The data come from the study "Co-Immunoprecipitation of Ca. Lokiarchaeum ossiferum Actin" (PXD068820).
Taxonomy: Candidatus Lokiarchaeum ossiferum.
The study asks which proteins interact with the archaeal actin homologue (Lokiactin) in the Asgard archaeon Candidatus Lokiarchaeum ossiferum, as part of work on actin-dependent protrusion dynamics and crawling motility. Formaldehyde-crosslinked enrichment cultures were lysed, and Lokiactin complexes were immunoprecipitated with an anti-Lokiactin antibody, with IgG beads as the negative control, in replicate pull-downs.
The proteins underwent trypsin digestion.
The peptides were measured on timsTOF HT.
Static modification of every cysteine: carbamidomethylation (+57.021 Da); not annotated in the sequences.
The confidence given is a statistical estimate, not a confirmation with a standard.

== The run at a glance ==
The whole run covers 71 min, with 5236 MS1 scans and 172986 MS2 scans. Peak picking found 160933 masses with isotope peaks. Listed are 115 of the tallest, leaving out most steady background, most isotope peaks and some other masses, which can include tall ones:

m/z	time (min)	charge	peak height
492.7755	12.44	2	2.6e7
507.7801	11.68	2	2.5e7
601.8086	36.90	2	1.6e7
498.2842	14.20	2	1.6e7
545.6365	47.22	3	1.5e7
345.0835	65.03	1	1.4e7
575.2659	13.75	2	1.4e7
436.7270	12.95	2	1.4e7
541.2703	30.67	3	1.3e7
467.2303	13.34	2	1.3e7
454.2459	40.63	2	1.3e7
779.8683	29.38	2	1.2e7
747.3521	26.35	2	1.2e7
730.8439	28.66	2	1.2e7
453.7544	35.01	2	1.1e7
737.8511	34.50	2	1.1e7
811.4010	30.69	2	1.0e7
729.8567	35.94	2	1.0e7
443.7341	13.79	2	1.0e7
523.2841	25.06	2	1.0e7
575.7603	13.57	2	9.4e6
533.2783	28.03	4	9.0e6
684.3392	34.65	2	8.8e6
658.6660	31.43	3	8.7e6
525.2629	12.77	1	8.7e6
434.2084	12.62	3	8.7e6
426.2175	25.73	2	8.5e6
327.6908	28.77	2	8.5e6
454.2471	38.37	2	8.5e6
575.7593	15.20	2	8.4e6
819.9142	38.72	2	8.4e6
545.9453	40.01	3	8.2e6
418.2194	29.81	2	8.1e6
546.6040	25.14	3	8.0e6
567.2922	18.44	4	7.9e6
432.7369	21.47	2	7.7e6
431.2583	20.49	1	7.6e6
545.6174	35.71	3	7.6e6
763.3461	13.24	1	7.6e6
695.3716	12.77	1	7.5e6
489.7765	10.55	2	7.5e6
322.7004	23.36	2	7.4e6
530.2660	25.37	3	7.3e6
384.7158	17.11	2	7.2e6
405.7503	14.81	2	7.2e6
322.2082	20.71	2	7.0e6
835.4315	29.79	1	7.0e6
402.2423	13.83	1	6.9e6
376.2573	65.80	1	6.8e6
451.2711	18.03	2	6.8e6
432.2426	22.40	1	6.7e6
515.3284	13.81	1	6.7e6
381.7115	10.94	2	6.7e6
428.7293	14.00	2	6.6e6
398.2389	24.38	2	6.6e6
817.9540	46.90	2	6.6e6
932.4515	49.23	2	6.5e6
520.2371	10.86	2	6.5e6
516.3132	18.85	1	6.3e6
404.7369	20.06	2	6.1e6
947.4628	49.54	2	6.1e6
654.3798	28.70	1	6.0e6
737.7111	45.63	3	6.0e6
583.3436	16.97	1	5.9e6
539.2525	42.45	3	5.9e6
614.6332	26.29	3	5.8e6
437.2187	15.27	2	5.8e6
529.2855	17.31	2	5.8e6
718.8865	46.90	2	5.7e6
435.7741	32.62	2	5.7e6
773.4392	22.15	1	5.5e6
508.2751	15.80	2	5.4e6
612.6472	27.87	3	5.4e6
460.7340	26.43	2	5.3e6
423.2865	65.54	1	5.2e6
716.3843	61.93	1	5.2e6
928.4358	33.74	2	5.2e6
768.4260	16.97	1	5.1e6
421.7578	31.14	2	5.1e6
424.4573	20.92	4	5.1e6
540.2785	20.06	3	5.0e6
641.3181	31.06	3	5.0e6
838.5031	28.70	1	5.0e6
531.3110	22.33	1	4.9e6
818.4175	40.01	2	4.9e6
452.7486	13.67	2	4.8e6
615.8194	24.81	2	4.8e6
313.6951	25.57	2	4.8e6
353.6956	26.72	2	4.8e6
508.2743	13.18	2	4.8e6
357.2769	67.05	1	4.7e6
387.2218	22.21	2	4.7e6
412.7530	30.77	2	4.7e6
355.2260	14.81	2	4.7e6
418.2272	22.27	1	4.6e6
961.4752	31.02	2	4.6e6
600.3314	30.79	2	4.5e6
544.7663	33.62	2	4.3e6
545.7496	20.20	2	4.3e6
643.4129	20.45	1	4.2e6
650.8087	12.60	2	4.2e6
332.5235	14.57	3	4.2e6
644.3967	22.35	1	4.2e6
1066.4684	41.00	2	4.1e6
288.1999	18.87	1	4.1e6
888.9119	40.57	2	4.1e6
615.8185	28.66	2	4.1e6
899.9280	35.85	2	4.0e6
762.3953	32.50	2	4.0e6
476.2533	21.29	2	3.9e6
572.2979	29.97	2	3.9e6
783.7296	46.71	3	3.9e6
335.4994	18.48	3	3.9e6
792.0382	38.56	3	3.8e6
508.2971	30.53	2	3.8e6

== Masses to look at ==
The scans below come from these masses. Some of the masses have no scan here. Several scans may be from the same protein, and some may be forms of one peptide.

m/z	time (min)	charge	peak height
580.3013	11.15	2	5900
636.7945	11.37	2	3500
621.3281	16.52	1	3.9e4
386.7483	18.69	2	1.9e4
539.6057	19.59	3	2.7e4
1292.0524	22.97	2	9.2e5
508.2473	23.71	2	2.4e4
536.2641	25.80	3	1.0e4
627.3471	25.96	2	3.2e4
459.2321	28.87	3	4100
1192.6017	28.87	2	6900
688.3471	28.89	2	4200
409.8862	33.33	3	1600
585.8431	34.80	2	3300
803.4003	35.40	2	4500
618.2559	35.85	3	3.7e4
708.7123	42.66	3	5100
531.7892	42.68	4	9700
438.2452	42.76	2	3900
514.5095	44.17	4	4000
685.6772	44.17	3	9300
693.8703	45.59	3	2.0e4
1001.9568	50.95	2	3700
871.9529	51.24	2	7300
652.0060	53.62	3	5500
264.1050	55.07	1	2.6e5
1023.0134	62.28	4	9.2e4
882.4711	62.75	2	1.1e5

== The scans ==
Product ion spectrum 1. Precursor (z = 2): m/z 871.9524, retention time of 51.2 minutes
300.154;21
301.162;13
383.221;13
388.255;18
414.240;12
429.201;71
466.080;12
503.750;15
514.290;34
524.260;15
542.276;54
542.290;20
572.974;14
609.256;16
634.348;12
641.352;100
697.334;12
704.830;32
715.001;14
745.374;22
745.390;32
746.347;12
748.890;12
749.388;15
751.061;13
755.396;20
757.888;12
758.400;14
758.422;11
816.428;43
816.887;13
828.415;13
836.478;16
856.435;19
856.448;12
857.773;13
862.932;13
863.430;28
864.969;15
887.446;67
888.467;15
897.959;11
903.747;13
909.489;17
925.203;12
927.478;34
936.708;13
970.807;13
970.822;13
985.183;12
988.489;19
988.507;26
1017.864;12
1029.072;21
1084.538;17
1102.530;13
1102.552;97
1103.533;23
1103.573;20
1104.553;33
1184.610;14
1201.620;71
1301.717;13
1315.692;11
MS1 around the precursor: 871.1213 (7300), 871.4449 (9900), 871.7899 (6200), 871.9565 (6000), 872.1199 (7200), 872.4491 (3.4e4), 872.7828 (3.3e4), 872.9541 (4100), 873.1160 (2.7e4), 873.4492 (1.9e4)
Peak assignments:
388.255 → y_4
745.390 → y_7
816.428 → y_8
887.446 → y_9
988.507 → y_10
1102.552 → y_11
1201.620 → y_12
757.888 → y_15 2+
300.154 → b_3
429.201 → b_4
542.276 → b_5
641.352 → b_6
755.396 → b_7
856.435 → b_8
927.478 → b_9
1084.538 → y_11-H2O
1184.610 → y_12-NH3
748.890 → y_15-H2O 2+
749.388 → y_15-NH3 2+
514.290 → a_5
862.932 → precursor-H2O 2+
863.430 → precursor-NH3 2+
Peptide call: DLAELVNTAANNEAGIK - 0.99

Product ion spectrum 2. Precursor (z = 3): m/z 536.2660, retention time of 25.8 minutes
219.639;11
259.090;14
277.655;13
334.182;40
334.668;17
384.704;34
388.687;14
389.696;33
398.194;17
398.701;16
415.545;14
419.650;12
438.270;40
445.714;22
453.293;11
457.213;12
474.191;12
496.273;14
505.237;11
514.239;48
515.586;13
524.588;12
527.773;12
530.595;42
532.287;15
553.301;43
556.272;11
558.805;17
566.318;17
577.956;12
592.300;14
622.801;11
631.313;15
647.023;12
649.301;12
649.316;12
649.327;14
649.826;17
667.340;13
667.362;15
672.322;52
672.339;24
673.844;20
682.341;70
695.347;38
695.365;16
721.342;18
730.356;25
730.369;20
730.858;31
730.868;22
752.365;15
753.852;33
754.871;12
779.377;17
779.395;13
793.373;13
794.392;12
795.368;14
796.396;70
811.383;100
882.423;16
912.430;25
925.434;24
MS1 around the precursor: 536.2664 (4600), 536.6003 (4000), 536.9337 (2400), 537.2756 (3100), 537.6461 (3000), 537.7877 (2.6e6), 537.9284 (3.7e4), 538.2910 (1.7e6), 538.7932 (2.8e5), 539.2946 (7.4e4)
Peak assignments:
438.270 → y_3
219.639 → y_3 2+
553.301 → y_4
682.341 → y_5
811.383 → y_6
912.430 → y_7
730.356 → y_11 2+
532.287 → b_4
695.347 → b_5
796.396 → b_6
398.701 → b_6 2+
925.434 → b_7
793.373 → y_6-H2O
779.377 → b_6-NH3
389.696 → b_6-H2O 2+
259.090 → EE internal
730.858 → y_11 2+ iso1
Peptide call: FLRDYTEEDYKK - 0.99

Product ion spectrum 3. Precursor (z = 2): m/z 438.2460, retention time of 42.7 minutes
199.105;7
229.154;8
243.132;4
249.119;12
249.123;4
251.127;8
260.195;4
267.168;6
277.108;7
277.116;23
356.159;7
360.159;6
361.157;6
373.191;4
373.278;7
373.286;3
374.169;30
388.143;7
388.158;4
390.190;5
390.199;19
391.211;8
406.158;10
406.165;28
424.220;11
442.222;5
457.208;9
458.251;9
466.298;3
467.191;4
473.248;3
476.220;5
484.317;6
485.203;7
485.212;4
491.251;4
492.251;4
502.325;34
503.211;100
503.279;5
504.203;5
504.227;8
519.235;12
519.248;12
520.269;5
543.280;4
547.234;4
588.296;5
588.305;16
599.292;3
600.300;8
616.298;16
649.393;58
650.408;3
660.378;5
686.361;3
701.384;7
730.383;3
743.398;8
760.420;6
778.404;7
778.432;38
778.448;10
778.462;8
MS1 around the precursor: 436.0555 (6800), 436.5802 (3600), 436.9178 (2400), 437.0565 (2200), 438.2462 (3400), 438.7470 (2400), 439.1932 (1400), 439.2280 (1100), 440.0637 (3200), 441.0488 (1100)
Peak assignments:
260.195 → y_2
373.278 → y_3
502.325 → y_4
649.393 → y_5
778.432 → y_6
374.169 → b_3
503.211 → b_4
616.298 → b_5
484.317 → y_4-H2O
760.420 → y_6-H2O
356.159 → b_3-H2O
485.203 → b_4-H2O
199.105 → a_2
243.132 → EL internal
249.123 → EF-CO internal
277.116 → EF internal
390.199 → FEL internal
406.158 → EFE internal
Peptide call: PEFELLK - 0.98

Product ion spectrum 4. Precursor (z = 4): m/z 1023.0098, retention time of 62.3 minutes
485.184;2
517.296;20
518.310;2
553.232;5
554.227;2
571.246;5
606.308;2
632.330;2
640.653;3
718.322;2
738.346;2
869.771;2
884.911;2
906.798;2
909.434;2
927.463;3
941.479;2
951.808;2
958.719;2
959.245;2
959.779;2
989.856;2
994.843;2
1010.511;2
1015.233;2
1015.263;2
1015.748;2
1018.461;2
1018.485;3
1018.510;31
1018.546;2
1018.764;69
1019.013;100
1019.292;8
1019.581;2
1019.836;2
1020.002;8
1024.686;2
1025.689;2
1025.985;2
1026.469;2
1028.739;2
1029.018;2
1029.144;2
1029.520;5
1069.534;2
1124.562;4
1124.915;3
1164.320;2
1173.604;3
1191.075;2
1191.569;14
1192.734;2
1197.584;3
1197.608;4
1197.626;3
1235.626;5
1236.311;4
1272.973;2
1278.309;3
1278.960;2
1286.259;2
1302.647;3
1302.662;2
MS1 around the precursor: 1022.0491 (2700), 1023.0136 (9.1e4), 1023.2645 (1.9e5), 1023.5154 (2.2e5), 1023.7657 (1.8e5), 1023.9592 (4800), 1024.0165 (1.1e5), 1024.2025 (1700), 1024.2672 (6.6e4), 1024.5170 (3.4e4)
Peak assignments: no assignments
Peptide call: none found

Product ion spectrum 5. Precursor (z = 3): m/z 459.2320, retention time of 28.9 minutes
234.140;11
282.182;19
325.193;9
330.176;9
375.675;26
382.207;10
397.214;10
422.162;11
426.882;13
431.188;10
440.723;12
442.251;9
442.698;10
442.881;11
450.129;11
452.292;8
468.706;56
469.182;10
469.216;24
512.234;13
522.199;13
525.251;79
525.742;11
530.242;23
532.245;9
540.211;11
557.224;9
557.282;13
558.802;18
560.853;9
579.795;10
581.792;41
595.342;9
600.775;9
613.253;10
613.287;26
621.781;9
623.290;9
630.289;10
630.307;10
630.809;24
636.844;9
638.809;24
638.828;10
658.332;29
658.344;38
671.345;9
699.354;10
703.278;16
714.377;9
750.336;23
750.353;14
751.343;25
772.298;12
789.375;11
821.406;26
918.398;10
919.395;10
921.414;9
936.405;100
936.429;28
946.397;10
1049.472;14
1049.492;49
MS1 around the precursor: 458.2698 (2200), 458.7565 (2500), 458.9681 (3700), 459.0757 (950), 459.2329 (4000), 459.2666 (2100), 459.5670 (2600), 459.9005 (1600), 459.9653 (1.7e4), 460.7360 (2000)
Peak assignments:
397.214 → y_3
512.234 → y_4
613.287 → y_5
750.336 → y_6
375.675 → y_6 2+
936.405 → y_8
468.706 → y_8 2+
1049.492 → y_9
525.251 → y_9 2+
581.792 → y_10 2+
638.809 → y_11 2+
382.207 → b_7 2+
431.188 → y_7-H2O 2+
918.398 → y_8-H2O
919.395 → y_8-NH3
630.307 → y_11-NH3 2+
Peptide call: VNLIGEHTDYSK - 0.99

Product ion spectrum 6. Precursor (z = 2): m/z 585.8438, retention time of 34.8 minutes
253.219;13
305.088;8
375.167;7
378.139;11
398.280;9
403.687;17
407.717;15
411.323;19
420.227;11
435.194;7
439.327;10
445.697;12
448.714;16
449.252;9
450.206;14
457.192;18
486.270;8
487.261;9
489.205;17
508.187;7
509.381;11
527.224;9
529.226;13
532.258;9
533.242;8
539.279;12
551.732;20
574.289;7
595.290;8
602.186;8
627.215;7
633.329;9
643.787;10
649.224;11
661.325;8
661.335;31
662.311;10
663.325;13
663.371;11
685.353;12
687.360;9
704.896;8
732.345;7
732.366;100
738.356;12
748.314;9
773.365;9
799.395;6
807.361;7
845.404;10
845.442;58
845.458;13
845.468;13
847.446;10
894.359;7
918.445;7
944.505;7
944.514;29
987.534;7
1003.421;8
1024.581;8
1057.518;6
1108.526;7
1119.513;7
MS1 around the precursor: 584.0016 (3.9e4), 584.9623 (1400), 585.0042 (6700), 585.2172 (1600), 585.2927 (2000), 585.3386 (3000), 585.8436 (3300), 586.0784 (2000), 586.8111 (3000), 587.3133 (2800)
Peak assignments:
487.261 → y_5
574.289 → y_6
661.325 → y_7
732.366 → y_8
845.442 → y_9
944.514 → y_10
439.327 → b_4
Peptide call: ILVIASSTGGPR - 0.99

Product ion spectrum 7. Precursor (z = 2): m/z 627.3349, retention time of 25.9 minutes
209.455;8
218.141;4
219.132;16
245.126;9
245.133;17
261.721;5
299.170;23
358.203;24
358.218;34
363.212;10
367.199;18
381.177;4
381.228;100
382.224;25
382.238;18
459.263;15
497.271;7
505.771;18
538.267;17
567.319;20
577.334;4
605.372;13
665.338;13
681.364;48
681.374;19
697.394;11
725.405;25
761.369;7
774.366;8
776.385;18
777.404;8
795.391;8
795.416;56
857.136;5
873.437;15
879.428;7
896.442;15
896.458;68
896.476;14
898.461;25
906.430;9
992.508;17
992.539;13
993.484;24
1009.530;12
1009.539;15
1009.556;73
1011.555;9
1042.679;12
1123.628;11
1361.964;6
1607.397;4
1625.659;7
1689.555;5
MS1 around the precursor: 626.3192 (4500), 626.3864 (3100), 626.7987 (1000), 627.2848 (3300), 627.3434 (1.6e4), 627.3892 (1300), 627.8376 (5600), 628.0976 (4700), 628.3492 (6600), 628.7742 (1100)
Peak assignments:
381.228 → y_3
681.364 → y_6
795.416 → y_7
896.458 → y_8
1009.539 → y_9
245.133 → b_2
358.218 → b_3
459.263 → b_4
873.437 → b_8
363.212 → y_3-H2O
777.404 → y_7-H2O
879.428 → y_8-NH3
992.508 → y_9-NH3
Peptide call: MIITNSNVPHK - 0.99

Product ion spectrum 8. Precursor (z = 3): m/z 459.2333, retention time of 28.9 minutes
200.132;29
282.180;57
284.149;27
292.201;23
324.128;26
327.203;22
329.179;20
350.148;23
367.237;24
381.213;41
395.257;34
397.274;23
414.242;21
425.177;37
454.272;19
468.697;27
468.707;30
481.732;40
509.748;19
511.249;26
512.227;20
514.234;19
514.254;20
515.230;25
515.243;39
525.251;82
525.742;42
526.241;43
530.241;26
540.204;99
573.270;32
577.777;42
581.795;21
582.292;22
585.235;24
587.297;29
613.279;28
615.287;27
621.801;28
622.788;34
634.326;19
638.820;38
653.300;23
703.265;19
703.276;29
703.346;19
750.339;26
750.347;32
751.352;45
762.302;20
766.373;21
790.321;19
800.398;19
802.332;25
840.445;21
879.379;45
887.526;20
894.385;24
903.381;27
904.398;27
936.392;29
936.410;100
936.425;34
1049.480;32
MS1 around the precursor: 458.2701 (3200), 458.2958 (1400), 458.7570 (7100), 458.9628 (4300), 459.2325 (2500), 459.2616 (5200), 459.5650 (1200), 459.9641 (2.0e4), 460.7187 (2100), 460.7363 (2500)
The same precursor as scan 5 and at about the same time. Shared peaks include scan 5's y_5, y_6, y_8, y_8 2+, y_9, y_9 2+, y_10 2+ and y_11 2+.
Peak assignments:
512.227 → y_4
613.279 → y_5
750.339 → y_6
879.379 → y_7
936.410 → y_8
468.707 → y_8 2+
1049.480 → y_9
525.251 → y_9 2+
581.795 → y_10 2+
638.820 → y_11 2+
327.203 → b_3
615.287 → b_11 2+
573.270 → y_10-NH3 2+
481.732 → b_9-NH3 2+
324.128 → GEH internal
425.177 → GEHT internal
582.292 → y_10 2+ iso1
Peptide call: VNLIGEHTDYSK - 0.99

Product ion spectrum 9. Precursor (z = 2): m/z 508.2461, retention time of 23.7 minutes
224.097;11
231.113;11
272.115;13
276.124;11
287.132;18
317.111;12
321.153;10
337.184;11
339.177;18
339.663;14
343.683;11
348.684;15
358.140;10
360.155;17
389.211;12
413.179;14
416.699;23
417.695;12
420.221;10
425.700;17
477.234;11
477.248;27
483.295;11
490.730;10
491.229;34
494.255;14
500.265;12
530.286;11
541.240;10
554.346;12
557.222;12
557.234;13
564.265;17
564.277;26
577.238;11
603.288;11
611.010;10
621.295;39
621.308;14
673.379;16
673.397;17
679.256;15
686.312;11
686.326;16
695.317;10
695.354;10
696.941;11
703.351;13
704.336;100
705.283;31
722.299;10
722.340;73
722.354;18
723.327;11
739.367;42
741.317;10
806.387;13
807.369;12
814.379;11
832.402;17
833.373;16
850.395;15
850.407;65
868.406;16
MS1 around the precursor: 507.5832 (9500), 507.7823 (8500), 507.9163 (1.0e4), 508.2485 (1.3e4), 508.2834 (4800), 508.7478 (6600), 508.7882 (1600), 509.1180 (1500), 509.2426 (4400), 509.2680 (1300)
Peak assignments:
868.406 → y_9
420.221 → b_4
477.248 → b_5
564.277 → b_6
621.295 → b_7
722.340 → b_8
850.407 → b_9
425.700 → b_9 2+
722.299 → y_8-H2O
603.288 → b_7-H2O
704.336 → b_8-H2O
832.402 → b_9-H2O
833.373 → b_9-NH3
416.699 → b_9-H2O 2+
287.132 → GTQ internal
Peptide call: FKGSGSGTQF - 0.99

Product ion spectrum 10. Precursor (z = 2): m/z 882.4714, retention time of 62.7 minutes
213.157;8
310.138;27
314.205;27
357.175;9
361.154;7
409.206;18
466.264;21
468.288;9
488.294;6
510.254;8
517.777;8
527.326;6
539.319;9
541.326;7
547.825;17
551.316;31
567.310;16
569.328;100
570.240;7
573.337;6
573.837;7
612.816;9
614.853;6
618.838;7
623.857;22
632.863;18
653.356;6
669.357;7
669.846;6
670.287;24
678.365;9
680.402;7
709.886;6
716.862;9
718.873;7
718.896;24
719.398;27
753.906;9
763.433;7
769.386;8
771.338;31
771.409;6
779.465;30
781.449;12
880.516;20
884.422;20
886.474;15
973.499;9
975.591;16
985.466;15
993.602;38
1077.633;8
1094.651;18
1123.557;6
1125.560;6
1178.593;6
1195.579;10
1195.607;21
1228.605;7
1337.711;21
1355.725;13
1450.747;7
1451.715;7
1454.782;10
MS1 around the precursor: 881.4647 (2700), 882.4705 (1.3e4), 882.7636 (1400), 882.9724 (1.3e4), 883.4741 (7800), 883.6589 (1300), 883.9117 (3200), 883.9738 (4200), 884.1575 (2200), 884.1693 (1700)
Peak assignments:
310.138 → y_3
409.206 → y_4
510.254 → y_5
670.287 → y_6
771.338 → y_7
884.422 → y_8
985.466 → y_9
1450.747 → y_14
213.157 → b_2
314.205 → b_3
779.465 → b_8
880.516 → b_9
993.602 → b_10
1094.651 → b_11
1355.725 → b_13
1454.782 → b_14
975.591 → b_10-H2O
1337.711 → b_13-H2O
361.154 → CTV internal
466.264 → PTPGL internal
567.310 → PTPGLT internal
Peptide call: LVTPTPGLTLTCTVSGF - 0.95; or LVTPTGPLTLTCTVSGF - 0.05

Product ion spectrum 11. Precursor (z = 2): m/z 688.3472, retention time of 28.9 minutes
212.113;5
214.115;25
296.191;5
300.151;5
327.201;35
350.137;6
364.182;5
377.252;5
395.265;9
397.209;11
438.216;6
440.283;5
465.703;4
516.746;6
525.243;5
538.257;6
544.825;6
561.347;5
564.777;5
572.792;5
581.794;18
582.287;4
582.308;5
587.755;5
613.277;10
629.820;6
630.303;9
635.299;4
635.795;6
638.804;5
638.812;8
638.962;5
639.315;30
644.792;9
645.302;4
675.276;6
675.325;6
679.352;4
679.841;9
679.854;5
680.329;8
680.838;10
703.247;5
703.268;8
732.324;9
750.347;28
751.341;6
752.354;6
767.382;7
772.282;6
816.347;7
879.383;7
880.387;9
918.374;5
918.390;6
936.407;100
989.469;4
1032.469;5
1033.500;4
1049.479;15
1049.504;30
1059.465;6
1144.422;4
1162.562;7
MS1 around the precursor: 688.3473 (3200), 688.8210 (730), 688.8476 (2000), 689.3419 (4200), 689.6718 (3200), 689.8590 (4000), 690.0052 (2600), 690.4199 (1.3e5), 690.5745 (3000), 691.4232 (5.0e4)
The same neutral mass as scan 8, in a different charge state and at about the same time. Shared peaks include scan 8's y_5, y_6, y_7, y_8, y_9, y_9 2+, y_10 2+ and y_11 2+.
Peak assignments:
397.209 → y_3
613.277 → y_5
750.347 → y_6
879.383 → y_7
936.407 → y_8
1049.479 → y_9
525.243 → y_9 2+
1162.562 → y_10
581.794 → y_10 2+
638.812 → y_11 2+
214.115 → b_2
327.201 → b_3
440.283 → b_4
732.324 → y_6-H2O
918.390 → y_8-H2O
1032.469 → y_9-NH3
572.792 → y_10-H2O 2+
630.303 → y_11-NH3 2+
679.352 → precursor-H2O 2+
679.841 → precursor-NH3 2+
300.151 → IGE internal
679.854 → precursor-H2O 2+ iso1
Peptide call: VNLIGEHTDYSK - 0.99

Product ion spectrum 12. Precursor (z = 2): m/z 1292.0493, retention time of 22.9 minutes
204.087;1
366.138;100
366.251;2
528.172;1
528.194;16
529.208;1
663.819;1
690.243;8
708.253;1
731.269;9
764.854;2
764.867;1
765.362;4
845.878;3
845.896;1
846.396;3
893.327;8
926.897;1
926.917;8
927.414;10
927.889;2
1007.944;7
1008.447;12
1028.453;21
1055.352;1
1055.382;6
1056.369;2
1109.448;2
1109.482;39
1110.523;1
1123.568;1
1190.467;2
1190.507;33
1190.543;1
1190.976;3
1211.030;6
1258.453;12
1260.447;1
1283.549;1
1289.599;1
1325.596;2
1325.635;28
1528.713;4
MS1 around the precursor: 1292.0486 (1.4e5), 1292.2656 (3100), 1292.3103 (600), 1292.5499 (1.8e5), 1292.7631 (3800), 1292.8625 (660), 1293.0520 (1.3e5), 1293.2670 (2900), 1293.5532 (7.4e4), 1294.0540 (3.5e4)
Peak assignments: no assignments
Peptide call: unassigned

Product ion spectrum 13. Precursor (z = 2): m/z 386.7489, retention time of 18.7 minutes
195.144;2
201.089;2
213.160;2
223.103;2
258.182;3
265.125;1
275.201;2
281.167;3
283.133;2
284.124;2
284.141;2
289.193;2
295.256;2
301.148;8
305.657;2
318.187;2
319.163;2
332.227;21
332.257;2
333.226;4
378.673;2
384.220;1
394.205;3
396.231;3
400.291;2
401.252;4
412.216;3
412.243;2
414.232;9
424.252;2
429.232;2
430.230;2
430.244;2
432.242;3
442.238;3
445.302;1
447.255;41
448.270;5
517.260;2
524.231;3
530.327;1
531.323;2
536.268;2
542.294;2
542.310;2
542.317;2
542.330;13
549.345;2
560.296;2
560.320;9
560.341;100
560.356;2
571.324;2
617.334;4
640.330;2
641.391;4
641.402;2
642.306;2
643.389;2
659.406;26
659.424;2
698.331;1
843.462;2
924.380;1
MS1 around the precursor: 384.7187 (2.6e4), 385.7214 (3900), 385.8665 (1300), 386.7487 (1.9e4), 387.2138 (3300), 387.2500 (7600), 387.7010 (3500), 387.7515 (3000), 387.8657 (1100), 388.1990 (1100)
Peak assignments:
332.227 → y_3
447.255 → y_4
560.341 → y_5
659.406 → y_6
213.160 → b_2
430.230 → y_4-NH3
542.330 → y_5-H2O
641.402 → y_6-H2O
301.148 → DKG internal
414.232 → LDKG internal
Peptide call: IVLDKGK - 0.60

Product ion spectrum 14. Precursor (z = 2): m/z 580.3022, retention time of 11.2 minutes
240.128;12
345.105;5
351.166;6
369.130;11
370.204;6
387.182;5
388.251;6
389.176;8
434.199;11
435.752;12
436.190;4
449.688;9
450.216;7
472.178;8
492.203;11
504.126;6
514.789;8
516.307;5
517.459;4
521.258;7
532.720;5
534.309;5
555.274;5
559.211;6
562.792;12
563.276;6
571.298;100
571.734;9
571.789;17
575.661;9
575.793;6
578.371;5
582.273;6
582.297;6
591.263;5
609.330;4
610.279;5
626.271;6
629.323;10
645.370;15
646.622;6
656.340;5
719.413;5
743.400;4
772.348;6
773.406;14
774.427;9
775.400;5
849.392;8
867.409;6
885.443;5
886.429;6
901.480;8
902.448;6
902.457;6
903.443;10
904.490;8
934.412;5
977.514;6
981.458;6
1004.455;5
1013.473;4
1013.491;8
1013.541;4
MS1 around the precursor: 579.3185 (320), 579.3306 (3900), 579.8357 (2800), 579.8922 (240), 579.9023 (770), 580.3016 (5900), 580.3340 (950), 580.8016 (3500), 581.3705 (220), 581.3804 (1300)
Peak assignments:
388.251 → y_3
516.307 → y_4
773.406 → y_6
902.457 → y_7
387.182 → b_3
772.348 → b_6
885.443 → b_7
1013.491 → b_8
1013.541 → y_8-NH3
240.128 → b_2-H2O
626.271 → b_5-H2O
867.409 → b_7-H2O
571.298 → precursor-H2O 2+
571.789 → precursor-NH3 2+
370.204 → QQI internal
Peptide call: EKEEQQIQK - 0.95

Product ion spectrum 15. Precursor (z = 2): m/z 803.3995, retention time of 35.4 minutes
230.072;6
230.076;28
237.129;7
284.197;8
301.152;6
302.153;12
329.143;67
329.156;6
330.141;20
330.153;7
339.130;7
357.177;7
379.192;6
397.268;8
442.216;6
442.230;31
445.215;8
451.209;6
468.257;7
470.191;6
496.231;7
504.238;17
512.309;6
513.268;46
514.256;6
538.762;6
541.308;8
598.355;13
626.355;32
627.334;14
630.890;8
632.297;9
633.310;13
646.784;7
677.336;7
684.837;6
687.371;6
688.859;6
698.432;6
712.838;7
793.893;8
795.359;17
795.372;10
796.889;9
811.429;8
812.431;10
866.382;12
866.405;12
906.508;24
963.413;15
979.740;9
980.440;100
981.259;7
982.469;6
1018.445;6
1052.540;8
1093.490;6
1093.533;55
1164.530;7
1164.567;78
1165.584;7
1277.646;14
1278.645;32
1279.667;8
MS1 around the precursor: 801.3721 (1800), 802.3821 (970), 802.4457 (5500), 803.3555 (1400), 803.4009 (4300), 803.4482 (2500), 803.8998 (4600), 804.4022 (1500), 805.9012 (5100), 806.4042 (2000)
Peak assignments:
504.238 → y_4
632.297 → y_5
795.359 → y_6
866.405 → y_7
980.440 → y_8
1093.533 → y_9
1164.567 → y_10
1277.646 → y_11
688.859 → y_12 2+
230.076 → b_2
329.143 → b_3
442.230 → b_4
513.268 → b_5
626.355 → b_6
811.429 → b_8
963.413 → y_8-NH3
538.762 → y_9-NH3 2+
496.231 → b_5-NH3
301.152 → a_3
598.355 → a_6
284.197 → VIA internal
Peptide call: NDVIAINAYQNDQK - 0.99

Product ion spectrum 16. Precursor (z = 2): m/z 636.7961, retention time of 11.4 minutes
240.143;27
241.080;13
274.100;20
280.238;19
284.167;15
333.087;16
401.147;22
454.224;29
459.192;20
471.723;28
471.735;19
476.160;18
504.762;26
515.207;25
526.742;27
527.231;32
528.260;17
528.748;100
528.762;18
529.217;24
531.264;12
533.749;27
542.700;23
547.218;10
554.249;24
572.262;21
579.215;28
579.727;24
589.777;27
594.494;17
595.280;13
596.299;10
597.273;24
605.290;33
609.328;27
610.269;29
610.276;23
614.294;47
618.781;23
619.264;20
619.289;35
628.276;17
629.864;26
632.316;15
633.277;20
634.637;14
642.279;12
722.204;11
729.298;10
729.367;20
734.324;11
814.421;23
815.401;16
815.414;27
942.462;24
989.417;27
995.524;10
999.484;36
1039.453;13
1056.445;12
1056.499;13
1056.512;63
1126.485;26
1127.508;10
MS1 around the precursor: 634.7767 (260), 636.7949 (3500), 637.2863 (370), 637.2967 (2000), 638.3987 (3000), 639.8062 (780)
Peak assignments:
284.167 → y_2
614.294 → y_5
814.421 → y_7
942.462 → y_8
471.735 → y_8 2+
999.484 → y_9
1056.512 → y_10
528.762 → y_10 2+
274.100 → b_3
459.192 → b_5
989.417 → b_10
1126.485 → b_11
597.273 → y_5-NH3
642.279 → b_7-NH3
729.298 → b_8-NH3
628.276 → precursor-NH3 2+
Peptide call: SEGGQSISDQHK - 0.99

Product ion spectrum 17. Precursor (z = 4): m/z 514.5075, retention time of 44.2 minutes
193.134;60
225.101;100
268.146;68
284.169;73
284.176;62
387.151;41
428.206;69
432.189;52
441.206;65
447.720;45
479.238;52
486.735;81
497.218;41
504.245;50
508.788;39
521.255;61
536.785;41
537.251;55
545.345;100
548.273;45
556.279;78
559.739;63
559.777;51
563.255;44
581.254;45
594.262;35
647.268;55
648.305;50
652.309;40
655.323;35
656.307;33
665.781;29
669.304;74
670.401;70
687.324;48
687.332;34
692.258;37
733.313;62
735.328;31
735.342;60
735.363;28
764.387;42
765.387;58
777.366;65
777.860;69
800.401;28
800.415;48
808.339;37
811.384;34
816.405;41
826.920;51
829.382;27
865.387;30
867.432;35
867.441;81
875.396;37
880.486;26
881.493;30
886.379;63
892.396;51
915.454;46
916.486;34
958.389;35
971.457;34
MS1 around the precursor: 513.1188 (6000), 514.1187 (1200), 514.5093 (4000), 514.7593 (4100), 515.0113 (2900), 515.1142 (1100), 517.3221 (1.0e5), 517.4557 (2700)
Peak assignments:
284.169 → y_2
556.279 → y_5
687.324 → y_6
800.415 → y_7
971.457 → y_9
559.777 → y_10 2+
652.309 → b_6
765.387 → b_7
669.304 → y_6-H2O
Peptide call: ALQSHDLTAFGNLMNASHK - 0.90

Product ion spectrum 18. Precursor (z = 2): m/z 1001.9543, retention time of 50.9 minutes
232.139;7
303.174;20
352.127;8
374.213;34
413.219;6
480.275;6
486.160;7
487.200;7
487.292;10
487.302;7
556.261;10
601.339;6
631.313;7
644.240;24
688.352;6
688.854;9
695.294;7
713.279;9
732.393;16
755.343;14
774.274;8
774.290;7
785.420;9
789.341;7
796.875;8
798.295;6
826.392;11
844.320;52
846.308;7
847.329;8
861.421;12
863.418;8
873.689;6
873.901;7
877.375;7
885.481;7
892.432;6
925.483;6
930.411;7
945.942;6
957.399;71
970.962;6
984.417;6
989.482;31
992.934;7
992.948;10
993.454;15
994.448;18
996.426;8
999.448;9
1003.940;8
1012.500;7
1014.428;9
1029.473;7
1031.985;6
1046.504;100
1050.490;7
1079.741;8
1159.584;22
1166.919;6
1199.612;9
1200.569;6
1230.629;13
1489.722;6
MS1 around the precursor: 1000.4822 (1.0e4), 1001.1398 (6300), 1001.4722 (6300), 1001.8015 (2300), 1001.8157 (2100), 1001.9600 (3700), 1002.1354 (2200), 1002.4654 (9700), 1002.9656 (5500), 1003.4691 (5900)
Peak assignments:
232.139 → y_2
303.174 → y_3
374.213 → y_4
487.302 → y_5
601.339 → y_6
732.393 → y_7
861.421 → y_8
989.482 → y_9
1046.504 → y_10
1159.584 → y_11
1230.629 → y_12
826.392 → y_15 2+
352.127 → b_3
644.240 → b_5
844.320 → b_7
957.399 → b_8
1014.428 → b_9
1029.473 → y_10-NH3
996.426 → b_9-H2O
992.948 → precursor-H2O 2+
993.454 → precursor-NH3 2+
Peptide call: MGYYEEAIGQEMNLAAGR - 0.99

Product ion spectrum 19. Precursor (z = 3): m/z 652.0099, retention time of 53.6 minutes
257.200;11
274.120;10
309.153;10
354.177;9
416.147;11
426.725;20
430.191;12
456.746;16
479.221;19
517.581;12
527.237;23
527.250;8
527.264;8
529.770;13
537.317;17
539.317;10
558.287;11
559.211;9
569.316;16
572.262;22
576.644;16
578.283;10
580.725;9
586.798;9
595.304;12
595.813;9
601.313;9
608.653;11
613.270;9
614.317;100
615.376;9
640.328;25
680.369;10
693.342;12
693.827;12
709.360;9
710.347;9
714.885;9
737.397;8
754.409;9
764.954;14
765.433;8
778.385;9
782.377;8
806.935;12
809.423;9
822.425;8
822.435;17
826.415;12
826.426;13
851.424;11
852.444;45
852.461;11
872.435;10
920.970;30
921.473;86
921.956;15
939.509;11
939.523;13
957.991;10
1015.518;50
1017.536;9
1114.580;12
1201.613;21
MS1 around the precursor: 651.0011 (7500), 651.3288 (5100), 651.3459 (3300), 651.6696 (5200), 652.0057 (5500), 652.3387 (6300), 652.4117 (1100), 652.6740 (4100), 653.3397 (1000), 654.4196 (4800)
Peak assignments:
852.444 → y_7
426.725 → y_7 2+
1015.518 → y_8
1114.580 → y_9
1201.613 → y_10
601.313 → y_10 2+
872.435 → y_15 2+
920.970 → y_16 2+
614.317 → y_16 3+
527.250 → b_5
640.328 → b_6
939.509 → b_9
822.435 → b_8-H2O
430.191 → DSNL internal
Peptide call: IPDSNLISVYSLDFDKK - 0.99

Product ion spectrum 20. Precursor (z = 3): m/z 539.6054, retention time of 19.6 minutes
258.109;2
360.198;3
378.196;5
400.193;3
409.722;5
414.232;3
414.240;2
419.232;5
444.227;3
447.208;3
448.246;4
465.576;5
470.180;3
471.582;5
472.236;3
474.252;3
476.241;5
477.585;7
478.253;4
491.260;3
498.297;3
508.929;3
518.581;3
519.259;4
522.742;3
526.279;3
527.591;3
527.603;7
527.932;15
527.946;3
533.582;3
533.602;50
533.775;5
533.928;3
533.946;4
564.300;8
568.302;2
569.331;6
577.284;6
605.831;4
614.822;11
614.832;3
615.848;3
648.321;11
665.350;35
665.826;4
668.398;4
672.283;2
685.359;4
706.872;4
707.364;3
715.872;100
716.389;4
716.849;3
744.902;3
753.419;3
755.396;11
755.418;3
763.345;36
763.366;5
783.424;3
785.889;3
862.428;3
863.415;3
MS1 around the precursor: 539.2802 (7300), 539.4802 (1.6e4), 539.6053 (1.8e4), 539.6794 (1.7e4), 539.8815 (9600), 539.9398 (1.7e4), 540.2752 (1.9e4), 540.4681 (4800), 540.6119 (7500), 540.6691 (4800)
Peak assignments: no assignments
Peptide call: no reliable match

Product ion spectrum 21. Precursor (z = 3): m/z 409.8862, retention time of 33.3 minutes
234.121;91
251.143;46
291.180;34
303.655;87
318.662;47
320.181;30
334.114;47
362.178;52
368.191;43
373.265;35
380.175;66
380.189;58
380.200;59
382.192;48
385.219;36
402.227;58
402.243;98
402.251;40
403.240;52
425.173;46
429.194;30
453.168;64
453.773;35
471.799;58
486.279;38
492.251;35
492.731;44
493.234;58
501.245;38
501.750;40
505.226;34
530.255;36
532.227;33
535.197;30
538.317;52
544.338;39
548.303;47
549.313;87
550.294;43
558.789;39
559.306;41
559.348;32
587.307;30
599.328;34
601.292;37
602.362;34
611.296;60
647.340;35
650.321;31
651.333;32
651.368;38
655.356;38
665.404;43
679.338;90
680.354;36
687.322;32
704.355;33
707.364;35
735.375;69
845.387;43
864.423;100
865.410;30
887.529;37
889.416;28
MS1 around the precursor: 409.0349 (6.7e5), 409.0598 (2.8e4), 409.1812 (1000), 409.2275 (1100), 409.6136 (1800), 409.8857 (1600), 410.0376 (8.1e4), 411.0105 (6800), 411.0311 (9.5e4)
Peak assignments:
402.243 → y_3
549.313 → y_4
735.375 → y_6
368.191 → y_6 2+
864.423 → y_7
501.245 → y_8 2+
550.294 → b_5
679.338 → b_6
385.219 → y_3-NH3
492.731 → y_8-NH3 2+
362.178 → IHE-H2O internal
380.189 → IHE internal
453.168 → HEGE internal
501.750 → y_8 2+ iso1
Peptide call: IIHEGEFNLR - 0.99

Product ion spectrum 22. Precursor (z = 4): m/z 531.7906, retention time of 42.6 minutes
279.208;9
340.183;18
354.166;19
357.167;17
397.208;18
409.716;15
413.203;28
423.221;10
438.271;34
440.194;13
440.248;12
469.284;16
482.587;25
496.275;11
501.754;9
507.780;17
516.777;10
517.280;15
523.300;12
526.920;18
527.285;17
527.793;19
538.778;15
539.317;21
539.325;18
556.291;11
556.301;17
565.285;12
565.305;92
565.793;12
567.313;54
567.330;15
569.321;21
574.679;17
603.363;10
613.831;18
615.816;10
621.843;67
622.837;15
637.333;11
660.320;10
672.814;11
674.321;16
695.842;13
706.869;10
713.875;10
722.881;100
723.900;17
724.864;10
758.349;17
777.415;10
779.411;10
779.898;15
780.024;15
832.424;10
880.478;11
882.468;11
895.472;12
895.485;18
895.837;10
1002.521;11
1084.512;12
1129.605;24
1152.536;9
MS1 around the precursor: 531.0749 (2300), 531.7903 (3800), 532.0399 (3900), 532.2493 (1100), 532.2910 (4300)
Peak assignments:
438.271 → y_3
895.485 → y_7
516.777 → y_8 2+
1129.605 → y_9
565.305 → y_9 2+
621.843 → y_10 2+
722.881 → y_12 2+
779.411 → y_13 2+
340.183 → b_3
496.275 → b_5
567.313 → b_6
882.468 → b_9
777.415 → y_6-NH3
507.780 → y_8-H2O 2+
556.301 → y_9-H2O 2+
713.875 → y_12-H2O 2+
539.317 → a_6
527.285 → precursor-H2O 4+
413.203 → SDIP internal
Peptide call: PLEVGAISDIPHTQDIYKK - 0.99

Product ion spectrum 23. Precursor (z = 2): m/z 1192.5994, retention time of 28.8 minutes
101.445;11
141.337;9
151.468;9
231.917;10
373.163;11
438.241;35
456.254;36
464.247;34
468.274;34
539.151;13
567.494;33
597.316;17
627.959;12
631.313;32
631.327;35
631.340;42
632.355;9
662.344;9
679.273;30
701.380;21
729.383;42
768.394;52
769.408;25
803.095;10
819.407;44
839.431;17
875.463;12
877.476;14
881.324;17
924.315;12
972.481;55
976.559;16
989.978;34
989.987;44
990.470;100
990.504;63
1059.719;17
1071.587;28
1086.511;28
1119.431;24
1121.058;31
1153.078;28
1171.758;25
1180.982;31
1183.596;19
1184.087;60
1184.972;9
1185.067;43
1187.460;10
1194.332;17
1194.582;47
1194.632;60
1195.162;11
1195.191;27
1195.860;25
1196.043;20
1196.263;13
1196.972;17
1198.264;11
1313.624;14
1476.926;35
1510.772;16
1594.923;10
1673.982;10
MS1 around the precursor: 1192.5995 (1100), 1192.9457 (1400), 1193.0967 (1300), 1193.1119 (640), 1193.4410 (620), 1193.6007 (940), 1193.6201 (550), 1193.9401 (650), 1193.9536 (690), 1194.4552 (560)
Peak assignments:
631.340 → y_6
768.394 → y_7
839.431 → y_8
1313.624 → y_12
819.407 → y_15 2+
875.463 → b_9
972.481 → b_10
1071.587 → b_11
1194.582 → y_11-H2O
468.274 → b_5-H2O
729.383 → b_8-H2O
1183.596 → precursor-H2O 2+
1184.087 → precursor-NH3 2+
Peptide call: VVSVTSSSQPVTCNVAHPATNTK - 0.80

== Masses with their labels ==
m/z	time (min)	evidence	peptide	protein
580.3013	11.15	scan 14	EKEEQQIQK	Uncharacterized protein (A0ABY6HVL2)
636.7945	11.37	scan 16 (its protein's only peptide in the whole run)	SEGGQSISDQHK	VWFA domain-containing protein (A0ABY6HS61) (rests on one peptide)
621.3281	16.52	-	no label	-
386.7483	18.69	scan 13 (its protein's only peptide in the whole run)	IVLDKGK (uncertain)	Ribosomal RNA small subunit methyltransferase B (A0ABY6HQC1), if the peptide is right (rests on one peptide)
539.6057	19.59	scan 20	no label	-
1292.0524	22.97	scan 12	no label	-
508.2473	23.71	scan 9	FKGSGSGTQF	-
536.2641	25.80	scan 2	FLRDYTEEDYKK	galK
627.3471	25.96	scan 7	MIITNSNVPHK	galK
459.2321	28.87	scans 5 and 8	VNLIGEHTDYSK	galK
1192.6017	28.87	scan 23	VVSVTSSSQPVTCNVAHPATNTK (uncertain)	-
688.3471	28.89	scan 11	VNLIGEHTDYSK	galK
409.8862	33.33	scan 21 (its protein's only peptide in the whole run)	IIHEGEFNLR	Apea-like HEPN domain-containing protein (A0ABY6I0A3) (rests on one peptide)
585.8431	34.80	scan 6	ILVIASSTGGPR	cheB
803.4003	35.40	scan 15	NDVIAINAYQNDQK	Phosphoglucomutase/phosphomannomutase (A0ABY6HW59)
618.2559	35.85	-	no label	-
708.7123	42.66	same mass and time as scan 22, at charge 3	PLEVGAISDIPHTQDIYKK	Phosphoglucomutase/phosphomannomutase (A0ABY6HW59)
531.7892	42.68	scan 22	PLEVGAISDIPHTQDIYKK	Phosphoglucomutase/phosphomannomutase (A0ABY6HW59)
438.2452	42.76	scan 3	PEFELLK	galK
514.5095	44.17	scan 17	ALQSHDLTAFGNLMNASHK	galK
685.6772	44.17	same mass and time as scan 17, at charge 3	ALQSHDLTAFGNLMNASHK	galK
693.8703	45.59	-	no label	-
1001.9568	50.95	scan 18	MGYYEEAIGQEMNLAAGR	GDP-L-fucose synthase (A0ABY6HWX0)
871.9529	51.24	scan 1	DLAELVNTAANNEAGIK	GDP-L-fucose synthase (A0ABY6HWX0)
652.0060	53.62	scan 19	IPDSNLISVYSLDFDKK	galK
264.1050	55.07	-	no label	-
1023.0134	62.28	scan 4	no label	-
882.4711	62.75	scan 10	LVTPTPGLTLTCTVSGF	-

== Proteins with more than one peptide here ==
- Scans 1 and 18: 2 peptides of GDP-L-fucose synthase (NEF87_004310, A0ABY6HWX0). These scans cover residues 238-255 and 261-277 of its 344 residues.
- Scans 2, 3, 5, 7, 8, 11, 17 and 19: 6 peptides of Galactokinase (galK, A0ABY6HQW0). These scans cover residues 2-8, 29-40, 59-75, 206-216, 244-255 and 284-302 of its 386 residues.
- Scans 15 and 22: 2 peptides of Phosphoglucomutase/phosphomannomutase (NEF87_004030, A0ABY6HW59). These scans cover residues 144-162 and 202-215 of its 465 residues.